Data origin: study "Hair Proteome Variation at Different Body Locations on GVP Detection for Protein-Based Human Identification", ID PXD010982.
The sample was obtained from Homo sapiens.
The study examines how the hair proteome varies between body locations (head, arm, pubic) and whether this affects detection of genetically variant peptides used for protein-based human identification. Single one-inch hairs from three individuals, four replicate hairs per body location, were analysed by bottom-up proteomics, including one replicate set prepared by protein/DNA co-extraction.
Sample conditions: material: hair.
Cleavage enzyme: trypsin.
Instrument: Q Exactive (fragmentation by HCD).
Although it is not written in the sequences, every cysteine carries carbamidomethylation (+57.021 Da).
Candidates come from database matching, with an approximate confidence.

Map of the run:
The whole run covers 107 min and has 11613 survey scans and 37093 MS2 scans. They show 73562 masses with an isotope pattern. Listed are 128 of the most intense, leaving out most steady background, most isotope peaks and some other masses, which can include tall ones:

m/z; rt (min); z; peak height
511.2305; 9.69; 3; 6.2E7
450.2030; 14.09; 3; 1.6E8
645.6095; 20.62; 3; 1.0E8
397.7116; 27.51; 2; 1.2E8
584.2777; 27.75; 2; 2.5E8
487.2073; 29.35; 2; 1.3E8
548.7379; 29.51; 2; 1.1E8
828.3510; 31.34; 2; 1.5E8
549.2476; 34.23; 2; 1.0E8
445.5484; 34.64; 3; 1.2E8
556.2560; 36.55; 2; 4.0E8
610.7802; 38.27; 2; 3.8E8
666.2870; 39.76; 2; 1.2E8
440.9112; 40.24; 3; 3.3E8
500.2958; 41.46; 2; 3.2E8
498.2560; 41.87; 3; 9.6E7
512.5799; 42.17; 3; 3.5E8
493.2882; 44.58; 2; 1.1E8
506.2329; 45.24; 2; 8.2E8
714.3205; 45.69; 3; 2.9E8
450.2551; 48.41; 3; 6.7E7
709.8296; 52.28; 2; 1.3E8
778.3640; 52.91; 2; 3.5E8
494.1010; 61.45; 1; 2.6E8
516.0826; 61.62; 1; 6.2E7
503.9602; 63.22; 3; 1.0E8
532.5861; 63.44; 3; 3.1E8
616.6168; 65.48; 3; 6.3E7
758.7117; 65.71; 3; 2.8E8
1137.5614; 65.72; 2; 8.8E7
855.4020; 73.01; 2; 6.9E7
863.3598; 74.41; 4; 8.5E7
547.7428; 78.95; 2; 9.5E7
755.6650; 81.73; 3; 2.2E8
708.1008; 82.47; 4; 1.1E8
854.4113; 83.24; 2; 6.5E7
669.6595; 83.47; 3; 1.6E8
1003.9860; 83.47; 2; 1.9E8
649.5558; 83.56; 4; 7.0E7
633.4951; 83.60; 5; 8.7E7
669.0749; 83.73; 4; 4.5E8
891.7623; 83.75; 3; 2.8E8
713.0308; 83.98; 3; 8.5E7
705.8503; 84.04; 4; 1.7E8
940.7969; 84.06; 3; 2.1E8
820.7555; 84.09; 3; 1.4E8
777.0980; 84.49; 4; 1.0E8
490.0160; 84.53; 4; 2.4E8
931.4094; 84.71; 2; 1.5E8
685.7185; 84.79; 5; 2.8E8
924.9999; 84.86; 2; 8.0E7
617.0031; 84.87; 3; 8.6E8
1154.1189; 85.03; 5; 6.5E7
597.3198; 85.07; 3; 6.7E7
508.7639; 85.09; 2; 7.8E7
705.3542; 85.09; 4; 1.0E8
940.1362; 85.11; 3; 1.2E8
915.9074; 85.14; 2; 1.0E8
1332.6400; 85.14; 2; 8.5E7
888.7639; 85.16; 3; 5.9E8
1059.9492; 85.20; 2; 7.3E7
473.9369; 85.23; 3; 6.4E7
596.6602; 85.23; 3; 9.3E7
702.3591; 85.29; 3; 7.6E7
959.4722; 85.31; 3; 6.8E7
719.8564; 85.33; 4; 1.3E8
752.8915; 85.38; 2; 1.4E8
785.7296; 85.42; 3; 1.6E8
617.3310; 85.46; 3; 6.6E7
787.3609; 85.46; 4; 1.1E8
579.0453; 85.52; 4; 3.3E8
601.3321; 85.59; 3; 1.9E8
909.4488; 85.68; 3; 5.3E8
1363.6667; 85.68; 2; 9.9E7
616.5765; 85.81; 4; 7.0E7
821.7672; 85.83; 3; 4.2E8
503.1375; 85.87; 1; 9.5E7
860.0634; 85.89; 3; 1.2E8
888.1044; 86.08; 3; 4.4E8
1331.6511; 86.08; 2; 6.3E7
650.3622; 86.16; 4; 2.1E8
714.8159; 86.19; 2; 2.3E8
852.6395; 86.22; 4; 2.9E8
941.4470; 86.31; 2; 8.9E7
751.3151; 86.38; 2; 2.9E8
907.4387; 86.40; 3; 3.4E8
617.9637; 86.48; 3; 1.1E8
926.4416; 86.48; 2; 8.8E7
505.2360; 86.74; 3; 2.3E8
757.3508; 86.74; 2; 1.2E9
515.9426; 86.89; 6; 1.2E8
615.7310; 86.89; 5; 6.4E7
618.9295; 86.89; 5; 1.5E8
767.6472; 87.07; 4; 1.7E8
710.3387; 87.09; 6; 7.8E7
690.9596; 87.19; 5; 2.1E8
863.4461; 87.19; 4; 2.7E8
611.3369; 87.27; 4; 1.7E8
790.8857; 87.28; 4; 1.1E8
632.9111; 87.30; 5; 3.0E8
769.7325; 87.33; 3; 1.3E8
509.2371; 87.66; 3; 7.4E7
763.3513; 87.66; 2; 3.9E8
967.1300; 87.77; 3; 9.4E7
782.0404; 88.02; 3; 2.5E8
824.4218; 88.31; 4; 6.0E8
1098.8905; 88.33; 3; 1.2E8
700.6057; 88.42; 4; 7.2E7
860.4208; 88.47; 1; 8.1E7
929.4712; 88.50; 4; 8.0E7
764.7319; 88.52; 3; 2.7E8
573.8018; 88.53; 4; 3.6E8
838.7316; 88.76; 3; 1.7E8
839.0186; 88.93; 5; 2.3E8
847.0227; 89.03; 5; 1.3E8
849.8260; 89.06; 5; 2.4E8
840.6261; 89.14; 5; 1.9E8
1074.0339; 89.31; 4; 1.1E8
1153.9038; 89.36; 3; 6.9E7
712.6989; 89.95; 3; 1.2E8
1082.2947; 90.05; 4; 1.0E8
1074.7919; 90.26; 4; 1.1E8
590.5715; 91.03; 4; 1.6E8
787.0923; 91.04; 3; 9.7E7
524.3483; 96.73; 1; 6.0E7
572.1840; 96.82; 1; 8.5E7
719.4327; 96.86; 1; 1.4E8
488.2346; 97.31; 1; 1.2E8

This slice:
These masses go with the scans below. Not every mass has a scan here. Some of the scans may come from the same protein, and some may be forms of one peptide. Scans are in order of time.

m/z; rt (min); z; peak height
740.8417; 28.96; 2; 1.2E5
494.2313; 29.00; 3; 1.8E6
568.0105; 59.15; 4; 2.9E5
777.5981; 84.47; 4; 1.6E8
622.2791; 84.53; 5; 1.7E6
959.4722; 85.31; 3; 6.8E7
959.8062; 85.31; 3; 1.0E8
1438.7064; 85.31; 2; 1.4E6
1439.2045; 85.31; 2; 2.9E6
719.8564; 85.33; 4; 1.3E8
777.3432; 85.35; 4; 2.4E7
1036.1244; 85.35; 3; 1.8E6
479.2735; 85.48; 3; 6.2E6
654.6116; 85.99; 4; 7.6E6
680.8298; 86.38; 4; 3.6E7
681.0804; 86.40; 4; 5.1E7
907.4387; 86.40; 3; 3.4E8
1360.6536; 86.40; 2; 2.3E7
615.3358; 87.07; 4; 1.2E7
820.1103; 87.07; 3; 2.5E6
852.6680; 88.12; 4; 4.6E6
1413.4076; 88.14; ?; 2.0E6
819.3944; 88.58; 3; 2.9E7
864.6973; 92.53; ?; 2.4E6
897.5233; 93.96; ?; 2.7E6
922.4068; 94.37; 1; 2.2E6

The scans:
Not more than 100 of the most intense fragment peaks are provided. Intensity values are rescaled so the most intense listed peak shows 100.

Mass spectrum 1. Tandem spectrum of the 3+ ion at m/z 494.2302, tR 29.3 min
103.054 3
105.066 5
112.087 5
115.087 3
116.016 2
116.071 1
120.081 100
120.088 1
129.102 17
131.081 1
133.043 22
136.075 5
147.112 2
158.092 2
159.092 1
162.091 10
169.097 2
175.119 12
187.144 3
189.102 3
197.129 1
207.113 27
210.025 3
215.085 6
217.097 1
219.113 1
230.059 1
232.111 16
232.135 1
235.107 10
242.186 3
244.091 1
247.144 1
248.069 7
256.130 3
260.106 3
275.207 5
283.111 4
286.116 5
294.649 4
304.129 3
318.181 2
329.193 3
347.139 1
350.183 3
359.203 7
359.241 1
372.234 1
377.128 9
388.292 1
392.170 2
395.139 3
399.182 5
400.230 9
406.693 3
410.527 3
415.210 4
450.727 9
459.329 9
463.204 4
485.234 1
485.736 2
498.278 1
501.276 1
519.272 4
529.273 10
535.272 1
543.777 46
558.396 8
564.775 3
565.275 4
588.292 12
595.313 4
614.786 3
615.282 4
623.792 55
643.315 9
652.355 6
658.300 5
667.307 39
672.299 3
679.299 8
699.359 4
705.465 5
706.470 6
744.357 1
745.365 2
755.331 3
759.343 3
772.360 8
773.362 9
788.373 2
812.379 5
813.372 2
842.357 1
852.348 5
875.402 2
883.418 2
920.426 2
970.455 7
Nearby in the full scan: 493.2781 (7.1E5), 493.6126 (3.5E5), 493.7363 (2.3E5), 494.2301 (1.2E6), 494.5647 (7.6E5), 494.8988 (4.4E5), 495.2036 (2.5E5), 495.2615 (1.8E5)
Interpreted peaks: 175.12 = y1 +R, 359.20 = y3 +PS, 415.21 = y7++, 450.73 = y8++ +A, 543.78 = y10++ +VS, 623.79 = y11++ +C, 667.31 = y12++ +S, 235.11 = b2 +FS, 395.14 = b3 +C, 158.09 = y1-NH3, 498.28 = y4-NH3, 652.36 = y6-NH3, 812.38 = y7-NH3, 406.69 = y7-NH3++, 883.42 = y8-NH3, 970.46 = y9-NH3, 485.23 = y9-H2O++, 614.79 = y11-H2O++, 615.28 = y11-NH3++, 658.30 = y12-H2O++, 217.10 = b2-H2O, 377.13 = b3-H2O, 207.11 = a2, 230.06 = int. SC-H2O, 232.11 = int. CV-CO, 248.07 = int. SC, 260.11 = int. CV, 347.14 = int. SCV, 112.09 = R-NH3 immonium, 120.08 = F immonium, 133.04 = C(cam) immonium
ID: FSCVSACGPRPSR (very high)
From: Keratin, type II cuticular Hb3 (KRT83, P78385) (or a close relative)

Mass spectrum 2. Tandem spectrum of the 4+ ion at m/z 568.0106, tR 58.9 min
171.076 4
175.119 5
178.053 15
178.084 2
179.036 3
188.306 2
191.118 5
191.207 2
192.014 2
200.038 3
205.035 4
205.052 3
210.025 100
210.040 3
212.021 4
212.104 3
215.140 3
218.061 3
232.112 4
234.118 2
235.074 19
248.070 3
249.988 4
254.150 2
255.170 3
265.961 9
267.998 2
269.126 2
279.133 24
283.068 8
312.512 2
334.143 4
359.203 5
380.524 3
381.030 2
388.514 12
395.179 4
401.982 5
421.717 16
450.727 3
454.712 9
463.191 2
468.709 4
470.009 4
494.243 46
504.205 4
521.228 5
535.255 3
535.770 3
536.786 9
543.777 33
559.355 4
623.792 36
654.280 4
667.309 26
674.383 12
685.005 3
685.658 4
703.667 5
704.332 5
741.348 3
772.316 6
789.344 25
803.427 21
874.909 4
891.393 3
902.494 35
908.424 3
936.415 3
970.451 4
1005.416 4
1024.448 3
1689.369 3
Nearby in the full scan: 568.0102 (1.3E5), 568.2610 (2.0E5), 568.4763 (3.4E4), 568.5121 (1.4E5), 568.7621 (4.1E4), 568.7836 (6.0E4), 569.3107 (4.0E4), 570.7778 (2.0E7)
Against scan 1, this peptide measures about 788.34 Da heavier. The peaks in common include scan 1's y1, y3, y8++, y10++, y11++ and y12++.
Interpreted peaks: 175.12 = y1 +R, 359.20 = y3 +PS, 450.73 = y8++, 494.24 = y9++ +S, 543.78 = y10++ +V, 623.79 = y11++ +C, 667.31 = y12++ +S, 874.91 = y16++, 703.67 = y19+++ +GFR, 218.06 = b2 +CG, 521.23 = b4 +FR, 789.34 = b7 +PGN, 395.18 = b7++, 936.42 = b8 +F, 468.71 = b8++, 970.45 = y9-NH3, 504.21 = b4-NH3, 772.32 = b7-NH3, 908.42 = a8, 269.13 = int. PGN
ID: CGFRPGNFSCVSACGPRPSR (very high)
From: Keratin, type II cuticular Hb3 (KRT83, P78385) (or a close relative)

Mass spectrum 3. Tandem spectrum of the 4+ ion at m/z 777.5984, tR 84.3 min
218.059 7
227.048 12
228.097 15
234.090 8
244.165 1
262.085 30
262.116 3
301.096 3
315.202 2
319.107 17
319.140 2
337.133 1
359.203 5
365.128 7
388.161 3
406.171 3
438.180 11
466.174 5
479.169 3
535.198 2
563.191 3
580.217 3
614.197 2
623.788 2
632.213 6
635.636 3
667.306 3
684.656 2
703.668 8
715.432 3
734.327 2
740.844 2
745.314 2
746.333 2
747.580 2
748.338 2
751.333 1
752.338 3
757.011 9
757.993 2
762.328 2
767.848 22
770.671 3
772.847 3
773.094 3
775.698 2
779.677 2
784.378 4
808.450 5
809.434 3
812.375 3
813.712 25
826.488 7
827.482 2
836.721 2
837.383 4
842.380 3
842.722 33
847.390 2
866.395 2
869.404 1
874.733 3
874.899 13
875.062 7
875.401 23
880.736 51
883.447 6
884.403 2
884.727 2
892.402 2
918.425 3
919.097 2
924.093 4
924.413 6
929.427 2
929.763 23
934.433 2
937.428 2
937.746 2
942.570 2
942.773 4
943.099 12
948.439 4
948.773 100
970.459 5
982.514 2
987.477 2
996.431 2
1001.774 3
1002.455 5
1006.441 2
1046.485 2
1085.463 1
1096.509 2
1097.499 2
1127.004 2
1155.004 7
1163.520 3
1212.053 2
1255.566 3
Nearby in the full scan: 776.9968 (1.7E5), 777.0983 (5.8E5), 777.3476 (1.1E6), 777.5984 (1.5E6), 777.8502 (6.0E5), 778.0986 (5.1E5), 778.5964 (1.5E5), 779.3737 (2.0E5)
Interpreted peaks: 359.20 = y3 +PSR, 987.48 = y9, 623.79 = y11++ +CV, 667.31 = y12++ +S, 740.84 = y13++ +F, 874.90 = y16++ +PGN, 635.64 = y17+++ +R, 684.66 = y18+++ +F, 703.67 = y19+++ +G, 757.01 = y20+++ +C, 1163.52 = y21++ +G, 813.71 = y22+++ +I, 842.72 = y23+++ +S, 880.74 = y24+++ +N, 929.76 = y25+++ +F, 948.77 = y26+++ +G, 262.09 = b2 +TC, 319.11 = b3 +G, 466.17 = b4 +F, 580.22 = b5 +N, 812.38 = y7-NH3, 970.46 = y9-NH3, 866.40 = y16-NH3++, 1046.49 = y19-NH3++, 1155.00 = y21-NH3++, 301.10 = b3-H2O, 563.19 = b5-NH3, 762.33 = b7-H2O, 234.09 = a2, 438.18 = a4, 218.06 = int. CG, 262.12 = int. FN, 319.14 = int. GFN, 365.13 = int. CGF, 406.17 = int. GFNS, 479.17 = int. CGFN, 875.40 = y16++ iso1
ID: TCGFNSIGCGFRPGNFSCVSACGPRPSR isolated at M+2 (very high)
From: Keratin, type II cuticular Hb3 (KRT83, P78385) (or a close relative)

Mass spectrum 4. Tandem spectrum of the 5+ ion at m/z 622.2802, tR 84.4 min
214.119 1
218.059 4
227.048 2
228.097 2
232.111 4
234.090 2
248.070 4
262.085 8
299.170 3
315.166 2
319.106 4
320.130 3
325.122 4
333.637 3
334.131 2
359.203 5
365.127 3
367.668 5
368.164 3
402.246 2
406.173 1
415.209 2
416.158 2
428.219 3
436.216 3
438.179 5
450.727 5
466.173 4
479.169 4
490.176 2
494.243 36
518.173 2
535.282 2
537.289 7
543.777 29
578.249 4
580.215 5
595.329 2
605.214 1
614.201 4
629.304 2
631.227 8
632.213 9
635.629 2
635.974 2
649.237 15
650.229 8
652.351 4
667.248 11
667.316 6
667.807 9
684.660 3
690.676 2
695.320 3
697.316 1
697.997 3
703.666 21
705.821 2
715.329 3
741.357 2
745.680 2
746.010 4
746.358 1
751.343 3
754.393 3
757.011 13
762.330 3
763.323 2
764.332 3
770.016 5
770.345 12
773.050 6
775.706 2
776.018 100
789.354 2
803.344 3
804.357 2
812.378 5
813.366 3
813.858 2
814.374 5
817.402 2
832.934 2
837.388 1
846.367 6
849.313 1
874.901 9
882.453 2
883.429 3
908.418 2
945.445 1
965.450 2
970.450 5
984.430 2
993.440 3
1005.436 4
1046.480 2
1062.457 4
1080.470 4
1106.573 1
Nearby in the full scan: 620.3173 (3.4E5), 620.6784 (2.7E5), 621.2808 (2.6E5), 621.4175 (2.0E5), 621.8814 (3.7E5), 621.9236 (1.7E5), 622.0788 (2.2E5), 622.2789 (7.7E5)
Interpreted peaks: 359.20 = y3 +PSR, 415.21 = y7++, 450.73 = y8++ +A, 494.24 = y9++ +S, 543.78 = y10++ +V, 667.32 = y12++ +SC, 874.90 = y16++, 635.63 = y17+++ +R, 684.66 = y18+++ +F, 703.67 = y19+++ +G, 757.01 = y20+++ +C, 776.02 = y21+++ +G, 262.09 = b2 +TC, 319.11 = b3 +G, 466.17 = b4 +F, 580.22 = b5 +N, 667.25 = b6 +S, 595.33 = y5-NH3, 652.35 = y6-NH3, 812.38 = y7-NH3, 883.43 = y8-NH3, 970.45 = y9-NH3, 789.35 = y14-NH3++, 1046.48 = y19-NH3++, 649.24 = b6-H2O, 650.23 = b6-NH3, 762.33 = b7-H2O, 234.09 = a2, 438.18 = a4, 218.06 = int. CG, 248.07 = int. SC, 315.17 = int. NSI, 365.13 = int. CGF, 406.17 = int. GFNS, 479.17 = int. CGFN
ID: TCGFNSIGCGFRPGNFSCVSACGPRPSR isolated at M+2 (very high)
From: Keratin, type II cuticular Hb3 (KRT83, P78385) (or a close relative)

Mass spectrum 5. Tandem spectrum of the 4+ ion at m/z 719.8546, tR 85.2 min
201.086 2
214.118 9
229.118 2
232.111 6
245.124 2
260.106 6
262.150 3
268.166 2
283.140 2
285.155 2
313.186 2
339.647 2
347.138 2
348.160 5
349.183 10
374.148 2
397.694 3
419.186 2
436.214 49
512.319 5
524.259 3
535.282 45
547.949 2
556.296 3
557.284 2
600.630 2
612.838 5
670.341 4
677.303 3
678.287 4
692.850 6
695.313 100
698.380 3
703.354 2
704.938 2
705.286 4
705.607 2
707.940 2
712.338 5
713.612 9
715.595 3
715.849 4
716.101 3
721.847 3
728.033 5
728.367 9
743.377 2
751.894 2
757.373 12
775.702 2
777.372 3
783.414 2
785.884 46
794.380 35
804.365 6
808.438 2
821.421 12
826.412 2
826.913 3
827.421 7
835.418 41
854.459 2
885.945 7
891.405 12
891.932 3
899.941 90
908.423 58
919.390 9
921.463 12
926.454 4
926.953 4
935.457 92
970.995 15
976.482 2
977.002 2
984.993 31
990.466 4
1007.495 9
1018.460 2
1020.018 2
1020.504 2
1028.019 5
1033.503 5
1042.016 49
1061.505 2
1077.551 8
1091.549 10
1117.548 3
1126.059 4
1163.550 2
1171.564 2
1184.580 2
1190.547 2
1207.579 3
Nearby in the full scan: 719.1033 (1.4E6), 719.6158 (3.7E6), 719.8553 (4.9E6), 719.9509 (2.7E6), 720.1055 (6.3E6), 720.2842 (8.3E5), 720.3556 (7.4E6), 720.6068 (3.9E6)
Interpreted peaks: 262.15 = y2 +SR, 349.18 = y3 +S, 436.21 = y4 +S, 535.28 = y5 +V, 695.31 = y6 +C, 348.16 = y6++, 794.38 = y7 +V, 397.69 = y7++, 908.42 = y8 +N, 1007.50 = y9 +V, 1207.58 = y11 +EA, 512.32 = b4, 698.38 = b6 +GE, 827.42 = b7 +E, 556.30 = b9++ +QR, 612.84 = b10++ +L, 692.85 = b11++ +C, 757.37 = b12++ +E, 785.88 = b13++ +G, 524.26 = b13+++, 835.42 = b14++ +V, 557.28 = b14+++, 899.94 = b15++ +E, 935.46 = b16++ +A, 984.99 = b17++ +V, 1042.02 = b18++ +N, 1091.55 = b19++ +V, 728.03 = b19+++, 1171.56 = b20++ +C, 245.12 = y2-NH3, 419.19 = y4-NH3, 677.30 = y6-H2O, 678.29 = y6-NH3, 339.65 = y6-NH3++, 891.41 = y8-NH3, 990.47 = y9-NH3, 1061.51 = y10-NH3, 1190.55 = y11-NH3, 777.37 = b13-NH3++, 826.41 = b14-H2O++, 826.91 = b14-NH3++, 926.45 = b16-H2O++, 926.95 = b16-NH3++, 976.48 = b17-NH3++, 1033.50 = b18-NH3++, 715.60 = parent-NH3++++, 201.09 = int. EA, 214.12 = int. VN, 229.12 = int. VE, 232.11 = int. VC-CO, 260.11 = int. VC, 285.16 = int. AVN, 313.19 = int. VNV, 347.14 = int. CVS, 374.15 = int. NVC, 715.85 = parent-NH3++++ iso1, 716.10 = parent-NH3++++ iso2, 728.37 = b19+++ iso1
ID: RLLEGEEQRLCEGVEAVNVCVSSSR (very high)
From: Keratin, type II cuticular Hb3 (KRT83, P78385) (or a close relative)

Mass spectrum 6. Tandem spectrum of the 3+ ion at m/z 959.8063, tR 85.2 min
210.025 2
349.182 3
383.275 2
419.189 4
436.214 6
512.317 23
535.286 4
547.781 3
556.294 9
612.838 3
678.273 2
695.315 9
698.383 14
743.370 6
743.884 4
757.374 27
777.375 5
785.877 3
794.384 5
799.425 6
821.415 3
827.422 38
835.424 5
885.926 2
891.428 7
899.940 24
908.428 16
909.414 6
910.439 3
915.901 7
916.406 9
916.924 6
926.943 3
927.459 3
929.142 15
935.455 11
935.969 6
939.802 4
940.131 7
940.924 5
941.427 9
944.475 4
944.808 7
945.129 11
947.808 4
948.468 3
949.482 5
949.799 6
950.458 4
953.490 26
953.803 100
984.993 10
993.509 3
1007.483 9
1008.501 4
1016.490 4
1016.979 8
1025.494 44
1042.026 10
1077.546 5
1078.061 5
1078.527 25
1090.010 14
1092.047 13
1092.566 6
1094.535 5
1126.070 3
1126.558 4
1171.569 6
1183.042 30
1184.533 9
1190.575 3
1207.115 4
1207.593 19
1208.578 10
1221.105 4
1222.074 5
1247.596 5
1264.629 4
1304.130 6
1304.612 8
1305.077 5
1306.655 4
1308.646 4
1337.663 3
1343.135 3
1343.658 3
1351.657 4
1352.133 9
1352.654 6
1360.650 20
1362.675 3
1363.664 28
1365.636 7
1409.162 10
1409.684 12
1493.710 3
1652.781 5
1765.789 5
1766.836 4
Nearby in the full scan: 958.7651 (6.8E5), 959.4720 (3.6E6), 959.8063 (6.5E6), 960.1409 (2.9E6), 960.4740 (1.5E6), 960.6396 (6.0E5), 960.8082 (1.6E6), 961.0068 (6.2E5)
Interpreted peaks: 349.18 = y3 +SSR, 436.21 = y4 +S, 535.29 = y5 +V, 695.32 = y6 +C, 794.38 = y7 +V, 908.43 = y8 +N, 1007.48 = y9 +V, 1078.53 = y10 +A, 1207.59 = y11 +E, 1306.66 = y12 +V, 1363.66 = y13 +G, 1765.79 = y16 +LCE, 1025.49 = y18++ +QR, 1090.01 = y19++ +E, 1183.04 = y21++ +GE, 1304.13 = y23++ +LE, 1360.65 = y24++ +L, 383.28 = b3 +RLL, 512.32 = b4 +E, 698.38 = b6 +GE, 827.42 = b7 +E, 556.29 = b9++ +QR, 612.84 = b10++ +L, 757.37 = b12++ +CE, 785.88 = b13++ +G, 835.42 = b14++ +V, 899.94 = b15++ +E, 935.46 = b16++ +A, 984.99 = b17++ +V, 1042.03 = b18++ +N, 1171.57 = b20++ +VC, 1221.11 = b21++ +V, 1264.63 = b22++ +S, 1351.66 = b24++ +SS, 419.19 = y4-NH3, 1016.49 = y18-H2O++, 1016.98 = y18-NH3++, 1352.13 = y24-NH3++, 547.78 = b9-NH3++, 777.38 = b13-NH3++, 1652.78 = b14-NH3, 891.43 = b15-NH3++, 926.94 = b16-NH3++, 1343.14 = b24-NH3++, 799.43 = a7, 953.80 = parent-NH3+++
ID: RLLEGEEQRLCEGVEAVNVCVSSSR isolated at M+1 (very high)
From: Keratin, type II cuticular Hb3 (KRT83, P78385) (or a close relative)

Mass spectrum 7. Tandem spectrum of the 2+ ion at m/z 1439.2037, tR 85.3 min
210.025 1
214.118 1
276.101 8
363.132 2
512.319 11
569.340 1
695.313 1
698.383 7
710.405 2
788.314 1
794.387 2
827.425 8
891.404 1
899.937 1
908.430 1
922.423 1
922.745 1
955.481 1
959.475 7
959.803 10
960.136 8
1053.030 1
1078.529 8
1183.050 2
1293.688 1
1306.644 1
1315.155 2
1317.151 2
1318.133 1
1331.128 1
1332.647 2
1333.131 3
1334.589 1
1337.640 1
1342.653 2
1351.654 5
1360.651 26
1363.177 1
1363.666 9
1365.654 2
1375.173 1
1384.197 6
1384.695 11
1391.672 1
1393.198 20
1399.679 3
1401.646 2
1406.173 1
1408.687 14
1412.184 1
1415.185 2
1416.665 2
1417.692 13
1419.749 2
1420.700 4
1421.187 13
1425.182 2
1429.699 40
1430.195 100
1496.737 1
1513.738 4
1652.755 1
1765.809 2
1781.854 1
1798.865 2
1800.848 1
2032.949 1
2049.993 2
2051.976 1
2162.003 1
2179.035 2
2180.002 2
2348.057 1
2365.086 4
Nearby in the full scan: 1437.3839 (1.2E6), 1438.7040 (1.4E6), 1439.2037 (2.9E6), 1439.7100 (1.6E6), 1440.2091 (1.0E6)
Interpreted peaks: 695.31 = y6, 794.39 = y7 +V, 908.43 = y8 +N, 1078.53 = y10 +AV, 1306.64 = y12 +VE, 1363.67 = y13 +G, 1652.76 = y15 +CE, 1765.81 = y16 +L, 2049.99 = y18 +QR, 2179.04 = y19 +E, 2365.09 = y21 +GE, 1183.05 = y21++, 1360.65 = y24++ +LLE, 512.32 = b4, 569.34 = b5 +G, 698.38 = b6 +E, 827.43 = b7 +E, 955.48 = b8 +Q, 1384.70 = b11 +RLC, 1513.74 = b12 +E, 1798.87 = b15 +GVE, 899.94 = b15++, 1351.65 = b24++, 891.40 = y8-NH3, 2032.95 = y18-NH3, 2162.00 = y19-NH3, 2348.06 = y21-NH3, 1496.74 = b12-NH3, 1781.85 = b15-NH3, 1342.65 = b24-H2O++, 1429.70 = parent-H2O++, 1430.20 = parent-NH3++, 214.12 = int. VN
ID: RLLEGEEQRLCEGVEAVNVCVSSSR isolated at M+1 (very high)
From: Keratin, type II cuticular Hb3 (KRT83, P78385) (or a close relative)

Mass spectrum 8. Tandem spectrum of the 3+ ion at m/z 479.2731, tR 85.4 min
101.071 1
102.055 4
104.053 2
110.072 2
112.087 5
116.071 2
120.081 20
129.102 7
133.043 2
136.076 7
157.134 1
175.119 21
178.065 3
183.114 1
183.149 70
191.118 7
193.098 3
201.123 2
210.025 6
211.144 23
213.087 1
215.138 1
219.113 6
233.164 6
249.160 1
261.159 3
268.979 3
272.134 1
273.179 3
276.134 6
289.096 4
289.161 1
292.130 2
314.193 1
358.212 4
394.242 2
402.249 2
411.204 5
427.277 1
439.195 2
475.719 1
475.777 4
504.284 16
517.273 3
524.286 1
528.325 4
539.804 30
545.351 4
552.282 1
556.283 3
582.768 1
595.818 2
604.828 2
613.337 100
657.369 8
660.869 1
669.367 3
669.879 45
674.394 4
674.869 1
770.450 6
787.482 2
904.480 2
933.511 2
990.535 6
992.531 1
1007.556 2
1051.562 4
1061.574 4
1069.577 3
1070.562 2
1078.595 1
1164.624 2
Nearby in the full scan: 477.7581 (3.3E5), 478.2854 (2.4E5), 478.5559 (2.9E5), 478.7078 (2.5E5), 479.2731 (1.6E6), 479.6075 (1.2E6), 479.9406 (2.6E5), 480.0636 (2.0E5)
Interpreted peaks: 175.12 = y1 +R, 545.35 = y4 +TLR, 273.18 = y4++, 674.39 = y5 +E, 787.48 = y6 +I, 394.24 = y6++, 475.78 = y7++ +Y, 1007.56 = y8 +G, 504.28 = y8++, 1078.60 = y9 +A, 539.80 = y9++, 613.34 = y10++ +F, 669.88 = y11++ +L, 211.14 = b2 +PL, 358.21 = b3 +F, 314.19 = y2-NH3, 427.28 = y3-NH3, 528.33 = y4-NH3, 657.37 = y5-NH3, 770.45 = y6-NH3, 933.51 = y7-NH3, 990.54 = y8-NH3, 1061.57 = y9-NH3, 604.83 = y10-NH3++, 660.87 = y11-H2O++, 183.15 = a2, 191.12 = int. FA-CO, 215.14 = int. TL, 219.11 = int. FA, 233.16 = int. LF-CO, 261.16 = int. LF, 276.13 = int. FAG, 292.13 = int. AGY, 439.20 = int. FAGY, 102.06 = E immonium, 112.09 = R-NH3 immonium, 120.08 = F immonium, 136.08 = Y immonium
ID: PLFAGYIETLRR (very high)
From: Keratin, type II cuticular Hb3 (KRT83, P78385) (or a close relative)

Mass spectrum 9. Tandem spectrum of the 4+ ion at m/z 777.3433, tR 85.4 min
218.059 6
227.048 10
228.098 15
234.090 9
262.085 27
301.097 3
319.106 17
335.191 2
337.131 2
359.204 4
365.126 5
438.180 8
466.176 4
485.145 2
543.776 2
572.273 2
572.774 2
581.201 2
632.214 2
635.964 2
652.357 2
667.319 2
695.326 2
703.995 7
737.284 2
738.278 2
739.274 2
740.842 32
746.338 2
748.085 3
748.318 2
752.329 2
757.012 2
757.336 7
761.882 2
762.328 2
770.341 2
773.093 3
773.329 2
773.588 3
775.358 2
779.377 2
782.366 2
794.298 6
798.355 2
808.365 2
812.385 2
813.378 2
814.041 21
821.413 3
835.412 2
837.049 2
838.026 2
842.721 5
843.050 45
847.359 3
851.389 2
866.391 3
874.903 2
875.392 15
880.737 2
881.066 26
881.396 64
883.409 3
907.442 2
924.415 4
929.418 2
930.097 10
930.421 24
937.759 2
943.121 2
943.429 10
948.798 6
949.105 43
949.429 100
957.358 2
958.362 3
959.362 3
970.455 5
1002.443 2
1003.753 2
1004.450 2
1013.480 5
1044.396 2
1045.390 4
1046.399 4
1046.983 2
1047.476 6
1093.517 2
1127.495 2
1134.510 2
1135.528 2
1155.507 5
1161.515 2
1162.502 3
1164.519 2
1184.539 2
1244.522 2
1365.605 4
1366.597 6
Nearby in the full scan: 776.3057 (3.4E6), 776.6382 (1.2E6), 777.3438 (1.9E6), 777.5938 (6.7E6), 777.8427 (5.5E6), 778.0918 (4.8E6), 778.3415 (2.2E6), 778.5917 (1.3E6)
Interpreted peaks: 359.20 = y3 +PSR, 335.19 = y6++ +GPR, 543.78 = y10++, 740.84 = y13++ +FSC, 798.36 = y14++ +N[Deamidated], 875.39 = y16++ +PG, 635.96 = y17+++ +R, 704.00 = y19+++ +GF, 757.34 = y20+++ +C, 814.04 = y22+++ +IG, 843.05 = y23+++ +S, 881.07 = y24+++ +N, 1002.44 = y27+++ +CGF, 262.09 = b2 +TC, 319.11 = b3 +G, 466.18 = b4 +F, 652.36 = y6-NH3, 812.39 = y7-NH3, 970.46 = y9-NH3, 866.39 = y16-H2O++, 1046.98 = y19-NH3++, 1155.51 = y21-NH3++, 301.10 = b3-H2O, 762.33 = b7-H2O, 234.09 = a2, 438.18 = a4, 773.09 = parent-NH3++++, 218.06 = int. CG, 365.13 = int. CGF, 881.40 = y24+++ iso1
ID: TCGFNSIGCGFRPGN[Deamidated]FSCVSACGPRPSR (high); alternatively TCGFN[Deamidated]SIGCGFRPGNFSCVSACGPRPSR (very low)
From: Keratin, type II cuticular Hb3 (KRT83, P78385) (or a close relative)

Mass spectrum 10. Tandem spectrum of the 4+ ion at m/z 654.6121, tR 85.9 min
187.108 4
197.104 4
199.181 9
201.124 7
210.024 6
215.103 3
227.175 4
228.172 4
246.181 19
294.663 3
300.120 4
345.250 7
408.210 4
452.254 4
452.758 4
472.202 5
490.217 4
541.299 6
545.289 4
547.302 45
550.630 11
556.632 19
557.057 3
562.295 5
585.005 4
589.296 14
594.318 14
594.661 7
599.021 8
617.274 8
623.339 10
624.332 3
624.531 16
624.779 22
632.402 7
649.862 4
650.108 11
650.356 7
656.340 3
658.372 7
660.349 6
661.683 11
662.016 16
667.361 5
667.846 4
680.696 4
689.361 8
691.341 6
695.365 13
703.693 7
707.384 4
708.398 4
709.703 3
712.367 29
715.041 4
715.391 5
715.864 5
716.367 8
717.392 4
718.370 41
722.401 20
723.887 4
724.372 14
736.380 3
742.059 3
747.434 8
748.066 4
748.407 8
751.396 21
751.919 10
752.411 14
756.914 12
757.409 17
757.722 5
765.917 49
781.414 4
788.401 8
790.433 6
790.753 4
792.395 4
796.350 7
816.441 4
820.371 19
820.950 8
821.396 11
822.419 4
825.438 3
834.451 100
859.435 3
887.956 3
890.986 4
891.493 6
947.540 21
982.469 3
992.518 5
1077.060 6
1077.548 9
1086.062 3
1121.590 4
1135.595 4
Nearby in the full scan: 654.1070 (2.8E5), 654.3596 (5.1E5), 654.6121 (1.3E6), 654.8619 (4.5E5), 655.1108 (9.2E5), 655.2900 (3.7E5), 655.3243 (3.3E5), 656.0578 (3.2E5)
Interpreted peaks: 246.18 = y2 +VK, 345.25 = y3 +V, 632.40 = y6 +TSV, 747.43 = y7 +D, 834.45 = y8 +S, 947.54 = y9 +I, 650.36 = y12++ +QSH, 599.02 = y16+++, 562.30 = b4, 691.34 = b5 +E, 820.37 = b6 +E, 545.29 = b8++ +IR, 658.37 = b10++ +IL, 722.40 = b11++ +Q, 765.92 = b12++ +S, 556.63 = b13+++ +H, 890.99 = b14++ +I, 594.32 = b14+++, 623.34 = b15+++ +S, 661.68 = b16+++ +D, 695.37 = b17+++ +T, 1086.06 = b18++ +S, 724.37 = b18+++, 1135.60 = b19++ +V, 757.41 = b19+++, 790.43 = b20+++ +V, 228.17 = y2-H2O, 816.44 = y8-H2O, 756.91 = b12-H2O++, 825.44 = b13-H2O++, 1077.06 = b18-H2O++, 1077.55 = b18-NH3++, 792.40 = a6, 649.86 = parent-H2O++++, 650.11 = parent-NH3++++, 187.11 = int. SV, 199.18 = int. IL-CO, 201.12 = int. IS, 227.18 = int. IL, 662.02 = b16+++ iso1, 891.49 = b14++ iso1
ID: RLYEEEIRILQSHISDTSVVVK isolated at M+1 (very high)
From: Keratin, type II cuticular Hb3 (KRT83, P78385) (or a close relative)

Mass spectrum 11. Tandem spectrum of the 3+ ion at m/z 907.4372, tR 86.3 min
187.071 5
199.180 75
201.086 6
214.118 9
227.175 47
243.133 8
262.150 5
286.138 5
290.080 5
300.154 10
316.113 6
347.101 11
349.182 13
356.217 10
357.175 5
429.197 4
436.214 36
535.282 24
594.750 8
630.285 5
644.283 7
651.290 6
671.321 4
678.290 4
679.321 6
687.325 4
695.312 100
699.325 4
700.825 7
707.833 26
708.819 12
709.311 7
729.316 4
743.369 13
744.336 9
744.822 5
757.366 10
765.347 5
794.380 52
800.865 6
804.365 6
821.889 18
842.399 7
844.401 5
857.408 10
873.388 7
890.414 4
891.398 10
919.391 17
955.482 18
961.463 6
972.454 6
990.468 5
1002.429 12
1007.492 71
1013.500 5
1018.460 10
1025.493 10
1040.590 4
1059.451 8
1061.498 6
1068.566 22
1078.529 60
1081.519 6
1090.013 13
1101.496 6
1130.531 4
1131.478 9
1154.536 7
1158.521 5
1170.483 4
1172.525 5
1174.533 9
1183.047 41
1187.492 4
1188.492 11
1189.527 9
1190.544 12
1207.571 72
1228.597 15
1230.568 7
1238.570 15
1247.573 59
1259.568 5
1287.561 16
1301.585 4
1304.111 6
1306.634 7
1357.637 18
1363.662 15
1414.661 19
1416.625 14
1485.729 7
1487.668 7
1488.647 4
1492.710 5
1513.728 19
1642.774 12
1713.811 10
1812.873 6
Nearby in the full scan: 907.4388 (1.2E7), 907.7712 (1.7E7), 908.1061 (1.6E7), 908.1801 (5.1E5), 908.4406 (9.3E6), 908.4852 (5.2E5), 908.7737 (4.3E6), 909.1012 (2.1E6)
Against scan 5, this peptide measures about 156.10 Da lighter. The peaks in common include that scan's y2, y3, y4, y5, y6, y7, y9 and y11. Moved by the same mass, divided by the ion's charge: that scan's b4 to 356.22 (b3 here), b7 to 671.32 (b6 here), b12++ to 679.32 (b11++ here), b13++ to 707.83 (b12++ here), b14++ to 757.37 (b13++ here).
Interpreted peaks: 262.15 = y2 +SR, 349.18 = y3 +S, 436.21 = y4 +S, 535.28 = y5 +V, 695.31 = y6 +C, 794.38 = y7 +V, 1007.49 = y9 +VN, 1078.53 = y10 +A, 1207.57 = y11 +E, 1306.63 = y12 +V, 1363.66 = y13 +G, 1492.71 = y14 +E, 961.46 = y17++ +RLC, 1025.49 = y18++ +Q, 1090.01 = y19++ +E, 1154.54 = y20++ +E, 1183.05 = y21++ +G, 1247.57 = y22++ +E, 1304.11 = y23++ +L, 227.18 = b2 +LL, 356.22 = b3 +E, 671.32 = b6 +GEE, 955.48 = b8 +QR, 1068.57 = b9 +L, 1228.60 = b10 +C, 1357.64 = b11 +E, 679.32 = b11++, 1414.66 = b12 +G, 707.83 = b12++, 1513.73 = b13 +V, 757.37 = b13++, 1642.77 = b14 +E, 821.89 = b14++, 1713.81 = b15 +A, 857.41 = b15++, 1812.87 = b16 +V, 1013.50 = b18++ +NV, 678.29 = y6-NH3, 890.41 = y8-H2O, 891.40 = y8-NH3, 990.47 = y9-NH3, 1061.50 = y10-NH3, 1190.54 = y11-NH3, 1174.53 = y21-NH3++, 1238.57 = y22-H2O++, 699.33 = b12-NH3++, 199.18 = a2, 1485.73 = a13, 187.07 = int. EG, 201.09 = int. EA, 214.12 = int. VN, 243.13 = int. LE, 286.14 = int. EGV, 290.08 = int. CE, 300.15 = int. LEG, 316.11 = int. EGE, 347.10 = int. CEG, 357.18 = int. GVEA, 429.20 = int. LEGE
ID: LLEGEEQRLCEGVEAVNVCVSSSR (very high)
From: Keratin, type II cuticular Hb3 (KRT83, P78385) (or a close relative)

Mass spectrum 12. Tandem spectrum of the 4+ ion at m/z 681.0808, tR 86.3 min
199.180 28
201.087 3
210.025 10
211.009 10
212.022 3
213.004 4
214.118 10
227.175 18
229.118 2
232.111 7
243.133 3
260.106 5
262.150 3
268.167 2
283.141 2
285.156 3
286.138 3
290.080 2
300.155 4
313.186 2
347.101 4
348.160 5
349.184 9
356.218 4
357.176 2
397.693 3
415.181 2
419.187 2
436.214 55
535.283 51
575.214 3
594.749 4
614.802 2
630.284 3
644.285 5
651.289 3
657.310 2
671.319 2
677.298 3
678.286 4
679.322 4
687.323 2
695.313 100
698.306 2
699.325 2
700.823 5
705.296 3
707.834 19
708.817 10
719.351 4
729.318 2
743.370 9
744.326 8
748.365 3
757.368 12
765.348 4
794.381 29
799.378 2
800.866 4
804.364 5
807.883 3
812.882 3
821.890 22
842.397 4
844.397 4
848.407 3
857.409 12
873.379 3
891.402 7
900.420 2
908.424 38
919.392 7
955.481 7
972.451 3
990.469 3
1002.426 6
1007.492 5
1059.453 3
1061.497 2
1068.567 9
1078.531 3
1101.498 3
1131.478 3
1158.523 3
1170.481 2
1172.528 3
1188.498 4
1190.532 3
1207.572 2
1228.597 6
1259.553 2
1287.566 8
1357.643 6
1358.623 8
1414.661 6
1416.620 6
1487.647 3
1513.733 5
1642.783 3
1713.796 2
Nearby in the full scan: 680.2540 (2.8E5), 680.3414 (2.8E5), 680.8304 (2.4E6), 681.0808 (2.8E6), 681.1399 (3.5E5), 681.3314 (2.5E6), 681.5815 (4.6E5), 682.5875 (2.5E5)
Interpreted peaks: 262.15 = y2 +SR, 349.18 = y3 +S, 436.21 = y4 +S, 535.28 = y5 +V, 695.31 = y6 +C, 348.16 = y6++, 794.38 = y7 +V, 397.69 = y7++, 908.42 = y8 +N, 1007.49 = y9 +V, 1078.53 = y10 +A, 1207.57 = y11 +E, 227.18 = b2 +LL, 356.22 = b3 +E, 671.32 = b6 +GEE, 799.38 = b7 +Q, 955.48 = b8 +R, 1068.57 = b9 +L, 1228.60 = b10 +C, 614.80 = b10++, 1357.64 = b11 +E, 679.32 = b11++, 1414.66 = b12 +G, 707.83 = b12++, 1513.73 = b13 +V, 757.37 = b13++, 1642.78 = b14 +E, 821.89 = b14++, 1713.80 = b15 +A, 857.41 = b15++, 419.19 = y4-NH3, 677.30 = y6-H2O, 678.29 = y6-NH3, 891.40 = y8-NH3, 990.47 = y9-NH3, 1061.50 = y10-NH3, 699.33 = b12-NH3++, 748.37 = b13-H2O++, 812.88 = b14-H2O++, 848.41 = b15-H2O++, 199.18 = a2, 201.09 = int. EA, 214.12 = int. VN, 229.12 = int. VE, 232.11 = int. VC-CO, 243.13 = int. LE, 260.11 = int. VC, 285.16 = int. AVN, 286.14 = int. EGV, 290.08 = int. CE, 300.16 = int. LEG, 313.19 = int. VNV, 347.10 = int. CEG, 357.18 = int. GVEA, 415.18 = int. EGVE
ID: LLEGEEQRLCEGVEAVNVCVSSSR isolated at M+1 (very high)
From: Keratin, type II cuticular Hb3 (KRT83, P78385) (or a close relative)

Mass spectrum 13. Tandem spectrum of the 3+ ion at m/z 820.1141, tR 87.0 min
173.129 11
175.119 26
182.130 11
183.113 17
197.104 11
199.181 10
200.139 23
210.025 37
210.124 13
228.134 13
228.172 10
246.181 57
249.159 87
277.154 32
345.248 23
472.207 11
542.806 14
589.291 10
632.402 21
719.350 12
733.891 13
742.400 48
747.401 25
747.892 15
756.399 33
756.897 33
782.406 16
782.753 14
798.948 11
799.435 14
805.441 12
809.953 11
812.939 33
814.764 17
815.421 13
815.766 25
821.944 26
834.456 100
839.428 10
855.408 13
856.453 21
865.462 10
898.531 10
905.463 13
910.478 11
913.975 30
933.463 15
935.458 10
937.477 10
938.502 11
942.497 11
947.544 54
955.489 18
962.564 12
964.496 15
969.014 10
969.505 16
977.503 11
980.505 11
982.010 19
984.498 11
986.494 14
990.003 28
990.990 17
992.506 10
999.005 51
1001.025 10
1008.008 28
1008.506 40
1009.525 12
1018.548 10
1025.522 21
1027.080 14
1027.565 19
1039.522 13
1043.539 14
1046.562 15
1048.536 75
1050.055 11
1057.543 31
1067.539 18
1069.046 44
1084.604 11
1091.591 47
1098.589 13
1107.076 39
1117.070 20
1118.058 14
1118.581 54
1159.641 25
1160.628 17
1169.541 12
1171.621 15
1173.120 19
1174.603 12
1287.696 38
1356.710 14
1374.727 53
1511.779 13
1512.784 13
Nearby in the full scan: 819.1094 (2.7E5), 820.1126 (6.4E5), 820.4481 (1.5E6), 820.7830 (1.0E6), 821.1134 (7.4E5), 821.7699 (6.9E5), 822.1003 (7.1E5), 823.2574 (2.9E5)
Interpreted peaks: 246.18 = y2 +VK, 345.25 = y3 +V, 173.13 = y3++, 632.40 = y6 +TSV, 834.46 = y8 +SD, 947.54 = y9 +I, 1084.60 = y10 +H, 542.81 = y10++, 1171.62 = y11 +S, 962.56 = y17++, 1027.08 = y18++ +E, 1091.59 = y19++ +E, 1173.12 = y20++ +Y, 277.15 = b2 +LY, 933.46 = b7, 1046.56 = b8 +I, 1159.64 = b9 +L, 1287.70 = b10 +Q, 1374.73 = b11 +S, 1511.78 = b12 +H, 756.40 = b12++, 812.94 = b13++ +I, 856.45 = b14++ +S, 913.98 = b15++ +D, 964.50 = b16++ +T, 1008.01 = b17++ +S, 1057.54 = b18++ +V, 1107.08 = b19++ +V, 228.17 = y2-H2O, 1018.55 = y18-NH3++, 1356.71 = b11-H2O, 747.40 = b12-H2O++, 747.89 = b12-NH3++, 905.46 = b15-NH3++, 955.49 = b16-H2O++, 999.01 = b17-H2O++, 1048.54 = b18-H2O++, 249.16 = a2, 756.90 = b12++ iso1, 1008.51 = b17++ iso1, 1512.78 = b12 iso1
ID: LYEEEIRILQSHISDTSVVVK (very high)
From: Keratin, type II cuticular Hb3 (KRT83, P78385) (or a close relative)

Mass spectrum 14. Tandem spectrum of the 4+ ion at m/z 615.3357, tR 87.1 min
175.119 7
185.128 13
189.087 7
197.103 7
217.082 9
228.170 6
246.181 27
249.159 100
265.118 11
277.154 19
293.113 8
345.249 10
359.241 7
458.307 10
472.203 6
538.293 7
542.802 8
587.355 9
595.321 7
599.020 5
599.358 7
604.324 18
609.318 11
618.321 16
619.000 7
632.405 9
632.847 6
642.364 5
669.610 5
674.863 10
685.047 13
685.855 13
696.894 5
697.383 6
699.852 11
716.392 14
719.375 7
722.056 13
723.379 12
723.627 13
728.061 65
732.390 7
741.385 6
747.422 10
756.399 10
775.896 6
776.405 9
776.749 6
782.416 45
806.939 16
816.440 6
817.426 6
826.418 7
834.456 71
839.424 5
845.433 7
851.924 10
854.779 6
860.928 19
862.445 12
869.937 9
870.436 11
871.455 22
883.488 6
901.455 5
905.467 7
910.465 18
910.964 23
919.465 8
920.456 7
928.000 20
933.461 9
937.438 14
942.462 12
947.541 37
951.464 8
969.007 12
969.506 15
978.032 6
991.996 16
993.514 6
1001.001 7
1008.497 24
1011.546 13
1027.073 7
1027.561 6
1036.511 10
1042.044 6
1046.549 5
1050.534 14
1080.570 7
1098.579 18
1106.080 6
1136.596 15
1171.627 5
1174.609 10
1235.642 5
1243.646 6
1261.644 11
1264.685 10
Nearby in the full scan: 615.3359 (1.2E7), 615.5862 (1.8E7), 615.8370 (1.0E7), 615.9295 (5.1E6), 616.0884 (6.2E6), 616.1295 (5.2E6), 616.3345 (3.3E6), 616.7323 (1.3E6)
Same neutral mass as scan 13, in a different charge state and at about the same time. Shared peaks include scan 13's b12++, y2, y3, y8, y9, y10++, y11 and y18++.
Interpreted peaks: 246.18 = y2 +VK, 345.25 = y3 +V, 747.42 = y7, 834.46 = y8 +S, 947.54 = y9 +I, 542.80 = y10++ +H, 1171.63 = y11 +S, 599.02 = y16+++, 1027.07 = y18++ +EE, 685.05 = y18+++, 728.06 = y19+++ +E, 782.42 = y20+++ +Y, 277.15 = b2 +LY, 933.46 = b7, 1046.55 = b8 +I, 756.40 = b12++, 228.17 = y2-H2O, 816.44 = y8-H2O, 817.43 = y8-NH3, 249.16 = a2, 905.47 = a7, 599.36 = y16+++ iso1
ID: LYEEEIRILQSHISDTSVVVK (very high)
From: Keratin, type II cuticular Hb3 (KRT83, P78385) (or a close relative)

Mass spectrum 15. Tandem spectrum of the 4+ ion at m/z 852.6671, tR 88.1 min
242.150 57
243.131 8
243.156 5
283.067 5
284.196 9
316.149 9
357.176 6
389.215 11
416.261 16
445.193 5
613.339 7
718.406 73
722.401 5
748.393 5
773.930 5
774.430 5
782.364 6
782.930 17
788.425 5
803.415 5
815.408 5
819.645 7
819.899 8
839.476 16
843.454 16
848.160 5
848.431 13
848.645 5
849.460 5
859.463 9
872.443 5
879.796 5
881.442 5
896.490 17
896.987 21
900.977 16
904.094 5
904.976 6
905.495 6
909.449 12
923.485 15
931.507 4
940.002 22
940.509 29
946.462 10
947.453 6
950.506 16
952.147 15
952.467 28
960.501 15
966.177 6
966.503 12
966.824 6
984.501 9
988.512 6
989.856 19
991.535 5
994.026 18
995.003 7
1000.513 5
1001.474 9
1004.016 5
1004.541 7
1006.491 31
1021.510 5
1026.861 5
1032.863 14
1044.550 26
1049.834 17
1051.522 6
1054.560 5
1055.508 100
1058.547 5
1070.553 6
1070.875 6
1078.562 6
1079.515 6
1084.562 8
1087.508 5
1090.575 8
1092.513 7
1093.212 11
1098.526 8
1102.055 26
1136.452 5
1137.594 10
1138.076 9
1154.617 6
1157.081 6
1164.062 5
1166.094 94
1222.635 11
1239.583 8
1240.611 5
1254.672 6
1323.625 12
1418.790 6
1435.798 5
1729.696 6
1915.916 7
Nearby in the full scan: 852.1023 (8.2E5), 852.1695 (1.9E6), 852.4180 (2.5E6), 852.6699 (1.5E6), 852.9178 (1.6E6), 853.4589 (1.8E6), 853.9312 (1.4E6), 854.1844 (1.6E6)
Interpreted peaks: 613.34 = y10++, 1435.80 = y12 +PL, 718.41 = y12++, 782.93 = y13++ +E, 839.48 = y14++ +L, 896.49 = y15++ +N, 940.00 = y16++ +S, 1164.06 = y19++ +CCQ, 909.45 = y22+++ +NRE, 952.15 = y23+++ +Q, 1006.49 = y24+++ +Y, 1055.51 = y25+++ +F, 242.15 = b2 +LQ, 389.22 = b3 +F, 1079.52 = b8, 1418.79 = y12-NH3, 773.93 = y13-H2O++, 931.51 = y16-NH3++, 357.18 = int. NLE, 774.43 = y13-H2O++ iso1, 896.99 = y15++ iso1, 940.51 = y16++ iso1
ID: LQFYQNRECCQSNLEPLFAGYIETLRR isolated at M+2 (low); alternatively LQFYQNRECCQSN[Deamidated]LEPLFAGYIETLRR isolated at M+1 (very low); alternatively LQFYQN[Deamidated]RECCQSNLEPLFAGYIETLRR isolated at M+1 (very low); alternatively LQFYQNRECCQ[Deamidated]SNLEPLFAGYIETLRR isolated at M+1 (very low)
From: Keratin, type II cuticular Hb3 (KRT83, P78385) (or a close relative)

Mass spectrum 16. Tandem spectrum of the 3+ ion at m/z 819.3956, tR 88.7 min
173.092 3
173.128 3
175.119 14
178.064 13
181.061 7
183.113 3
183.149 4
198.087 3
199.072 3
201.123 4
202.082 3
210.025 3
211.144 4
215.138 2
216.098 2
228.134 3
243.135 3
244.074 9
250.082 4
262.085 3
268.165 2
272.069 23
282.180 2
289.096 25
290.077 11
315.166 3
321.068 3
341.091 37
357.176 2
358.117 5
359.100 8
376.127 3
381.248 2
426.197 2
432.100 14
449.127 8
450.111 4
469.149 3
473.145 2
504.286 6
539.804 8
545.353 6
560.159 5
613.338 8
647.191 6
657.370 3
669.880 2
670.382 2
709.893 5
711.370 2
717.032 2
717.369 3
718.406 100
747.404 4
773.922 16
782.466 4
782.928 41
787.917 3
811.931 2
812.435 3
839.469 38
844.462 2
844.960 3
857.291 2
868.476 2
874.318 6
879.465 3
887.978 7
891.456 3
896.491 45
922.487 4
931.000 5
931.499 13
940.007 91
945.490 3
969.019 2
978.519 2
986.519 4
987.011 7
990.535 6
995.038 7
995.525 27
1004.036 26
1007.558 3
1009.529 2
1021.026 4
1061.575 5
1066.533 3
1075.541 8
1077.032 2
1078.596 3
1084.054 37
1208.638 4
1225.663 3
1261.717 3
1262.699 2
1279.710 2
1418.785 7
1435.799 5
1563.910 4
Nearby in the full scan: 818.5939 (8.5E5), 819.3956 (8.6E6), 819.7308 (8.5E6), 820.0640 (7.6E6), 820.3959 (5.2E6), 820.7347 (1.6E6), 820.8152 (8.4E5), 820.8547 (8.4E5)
Against scan 8, the neutral mass is about 1020.37 Da heavier. Shared peaks include that scan's y1, y4, y8, y8++, y9, y9++, y10++ and y11++.
Interpreted peaks: 175.12 = y1 +R, 545.35 = y4 +TLR, 1007.56 = y8, 504.29 = y8++, 1078.60 = y9 +A, 539.80 = y9++, 1225.66 = y10 +F, 613.34 = y10++, 669.88 = y11++ +L, 1435.80 = y12 +P, 718.41 = y12++, 782.93 = y13++ +E, 839.47 = y14++ +L, 896.49 = y15++ +N, 940.01 = y16++ +S, 1004.04 = y17++ +Q, 1084.05 = y18++ +C, 290.08 = b2 +EC, 450.11 = b3 +C, 657.37 = y5-NH3, 990.54 = y8-NH3, 1061.58 = y9-NH3, 1208.64 = y10-NH3, 1418.79 = y12-NH3, 709.89 = y12-NH3++, 773.92 = y13-H2O++, 887.98 = y15-NH3++, 931.00 = y16-H2O++, 931.50 = y16-NH3++, 995.04 = y17-H2O++, 995.53 = y17-NH3++, 1075.54 = y18-NH3++, 272.07 = b2-H2O, 432.10 = b3-H2O, 560.16 = b4-H2O, 647.19 = b5-H2O, 874.32 = b7-H2O, 262.09 = a2, 183.15 = int. PL-CO, 198.09 = int. QS-H2O, 202.08 = int. SN, 211.14 = int. PL, 215.14 = int. TL, 216.10 = int. QS, 228.13 = int. NL, 243.14 = int. LE, 289.10 = int. CQ, 315.17 = int. SNL, 321.07 = int. CC, 357.18 = int. NLE, 358.12 = int. CQS-H2O, 376.13 = int. CQS, 449.13 = int. CCQ, 670.38 = y11++ iso1
ID: ECCQSNLEPLFAGYIETLRR (very high)
From: Keratin, type II cuticular Hb3 (KRT83, P78385) (or a close relative)

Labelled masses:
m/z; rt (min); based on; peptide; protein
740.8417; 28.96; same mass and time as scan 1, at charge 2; FSCVSACGPRPSR; KRT83 (or a close relative)
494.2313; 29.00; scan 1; FSCVSACGPRPSR; KRT83 (or a close relative)
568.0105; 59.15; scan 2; CGFRPGNFSCVSACGPRPSR; KRT83 (or a close relative)
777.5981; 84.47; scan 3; TCGFNSIGCGFRPGNFSCVSACGPRPSR isolated at M+2; KRT83 (or a close relative)
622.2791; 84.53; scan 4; TCGFNSIGCGFRPGNFSCVSACGPRPSR isolated at M+2; KRT83 (or a close relative)
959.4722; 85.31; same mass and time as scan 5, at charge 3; RLLEGEEQRLCEGVEAVNVCVSSSR; KRT83 (or a close relative)
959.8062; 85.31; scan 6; RLLEGEEQRLCEGVEAVNVCVSSSR isolated at M+1; KRT83 (or a close relative)
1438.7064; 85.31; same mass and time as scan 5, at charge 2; RLLEGEEQRLCEGVEAVNVCVSSSR; KRT83 (or a close relative)
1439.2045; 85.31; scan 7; RLLEGEEQRLCEGVEAVNVCVSSSR isolated at M+1; KRT83 (or a close relative)
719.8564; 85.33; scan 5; RLLEGEEQRLCEGVEAVNVCVSSSR; KRT83 (or a close relative)
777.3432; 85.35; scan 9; TCGFNSIGCGFRPGN[Deamidated]FSCVSACGPRPSR (site uncertain); KRT83 (or a close relative)
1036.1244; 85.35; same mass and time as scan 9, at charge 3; TCGFNSIGCGFRPGN[Deamidated]FSCVSACGPRPSR (site uncertain); KRT83 (or a close relative)
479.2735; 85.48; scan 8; PLFAGYIETLRR; KRT83 (or a close relative)
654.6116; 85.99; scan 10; RLYEEEIRILQSHISDTSVVVK isolated at M+1; KRT83 (or a close relative)
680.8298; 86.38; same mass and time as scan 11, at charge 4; LLEGEEQRLCEGVEAVNVCVSSSR; KRT83 (or a close relative)
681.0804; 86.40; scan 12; LLEGEEQRLCEGVEAVNVCVSSSR isolated at M+1; KRT83 (or a close relative)
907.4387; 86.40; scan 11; LLEGEEQRLCEGVEAVNVCVSSSR; KRT83 (or a close relative)
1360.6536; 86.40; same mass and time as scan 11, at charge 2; LLEGEEQRLCEGVEAVNVCVSSSR; KRT83 (or a close relative)
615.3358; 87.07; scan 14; LYEEEIRILQSHISDTSVVVK; KRT83 (or a close relative)
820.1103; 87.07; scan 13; LYEEEIRILQSHISDTSVVVK; KRT83 (or a close relative)
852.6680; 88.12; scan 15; LQFYQNRECCQSNLEPLFAGYIETLRR isolated at M+2 (uncertain); KRT83 (or a close relative)
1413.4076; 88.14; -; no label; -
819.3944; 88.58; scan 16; ECCQSNLEPLFAGYIETLRR; KRT83 (or a close relative)
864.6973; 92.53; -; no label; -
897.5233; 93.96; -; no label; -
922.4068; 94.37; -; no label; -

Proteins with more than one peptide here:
- Scans 1, 2, 3, 4, 5, 6, 7, 8, 9, 10, 11, 12, 13, 14, 15 and 16: 10 peptides of Keratin, type II cuticular Hb3 (KRT83, P78385). These scans cover residues 2-29, 143-169, 246-267 and 413-437 of its 493 residues.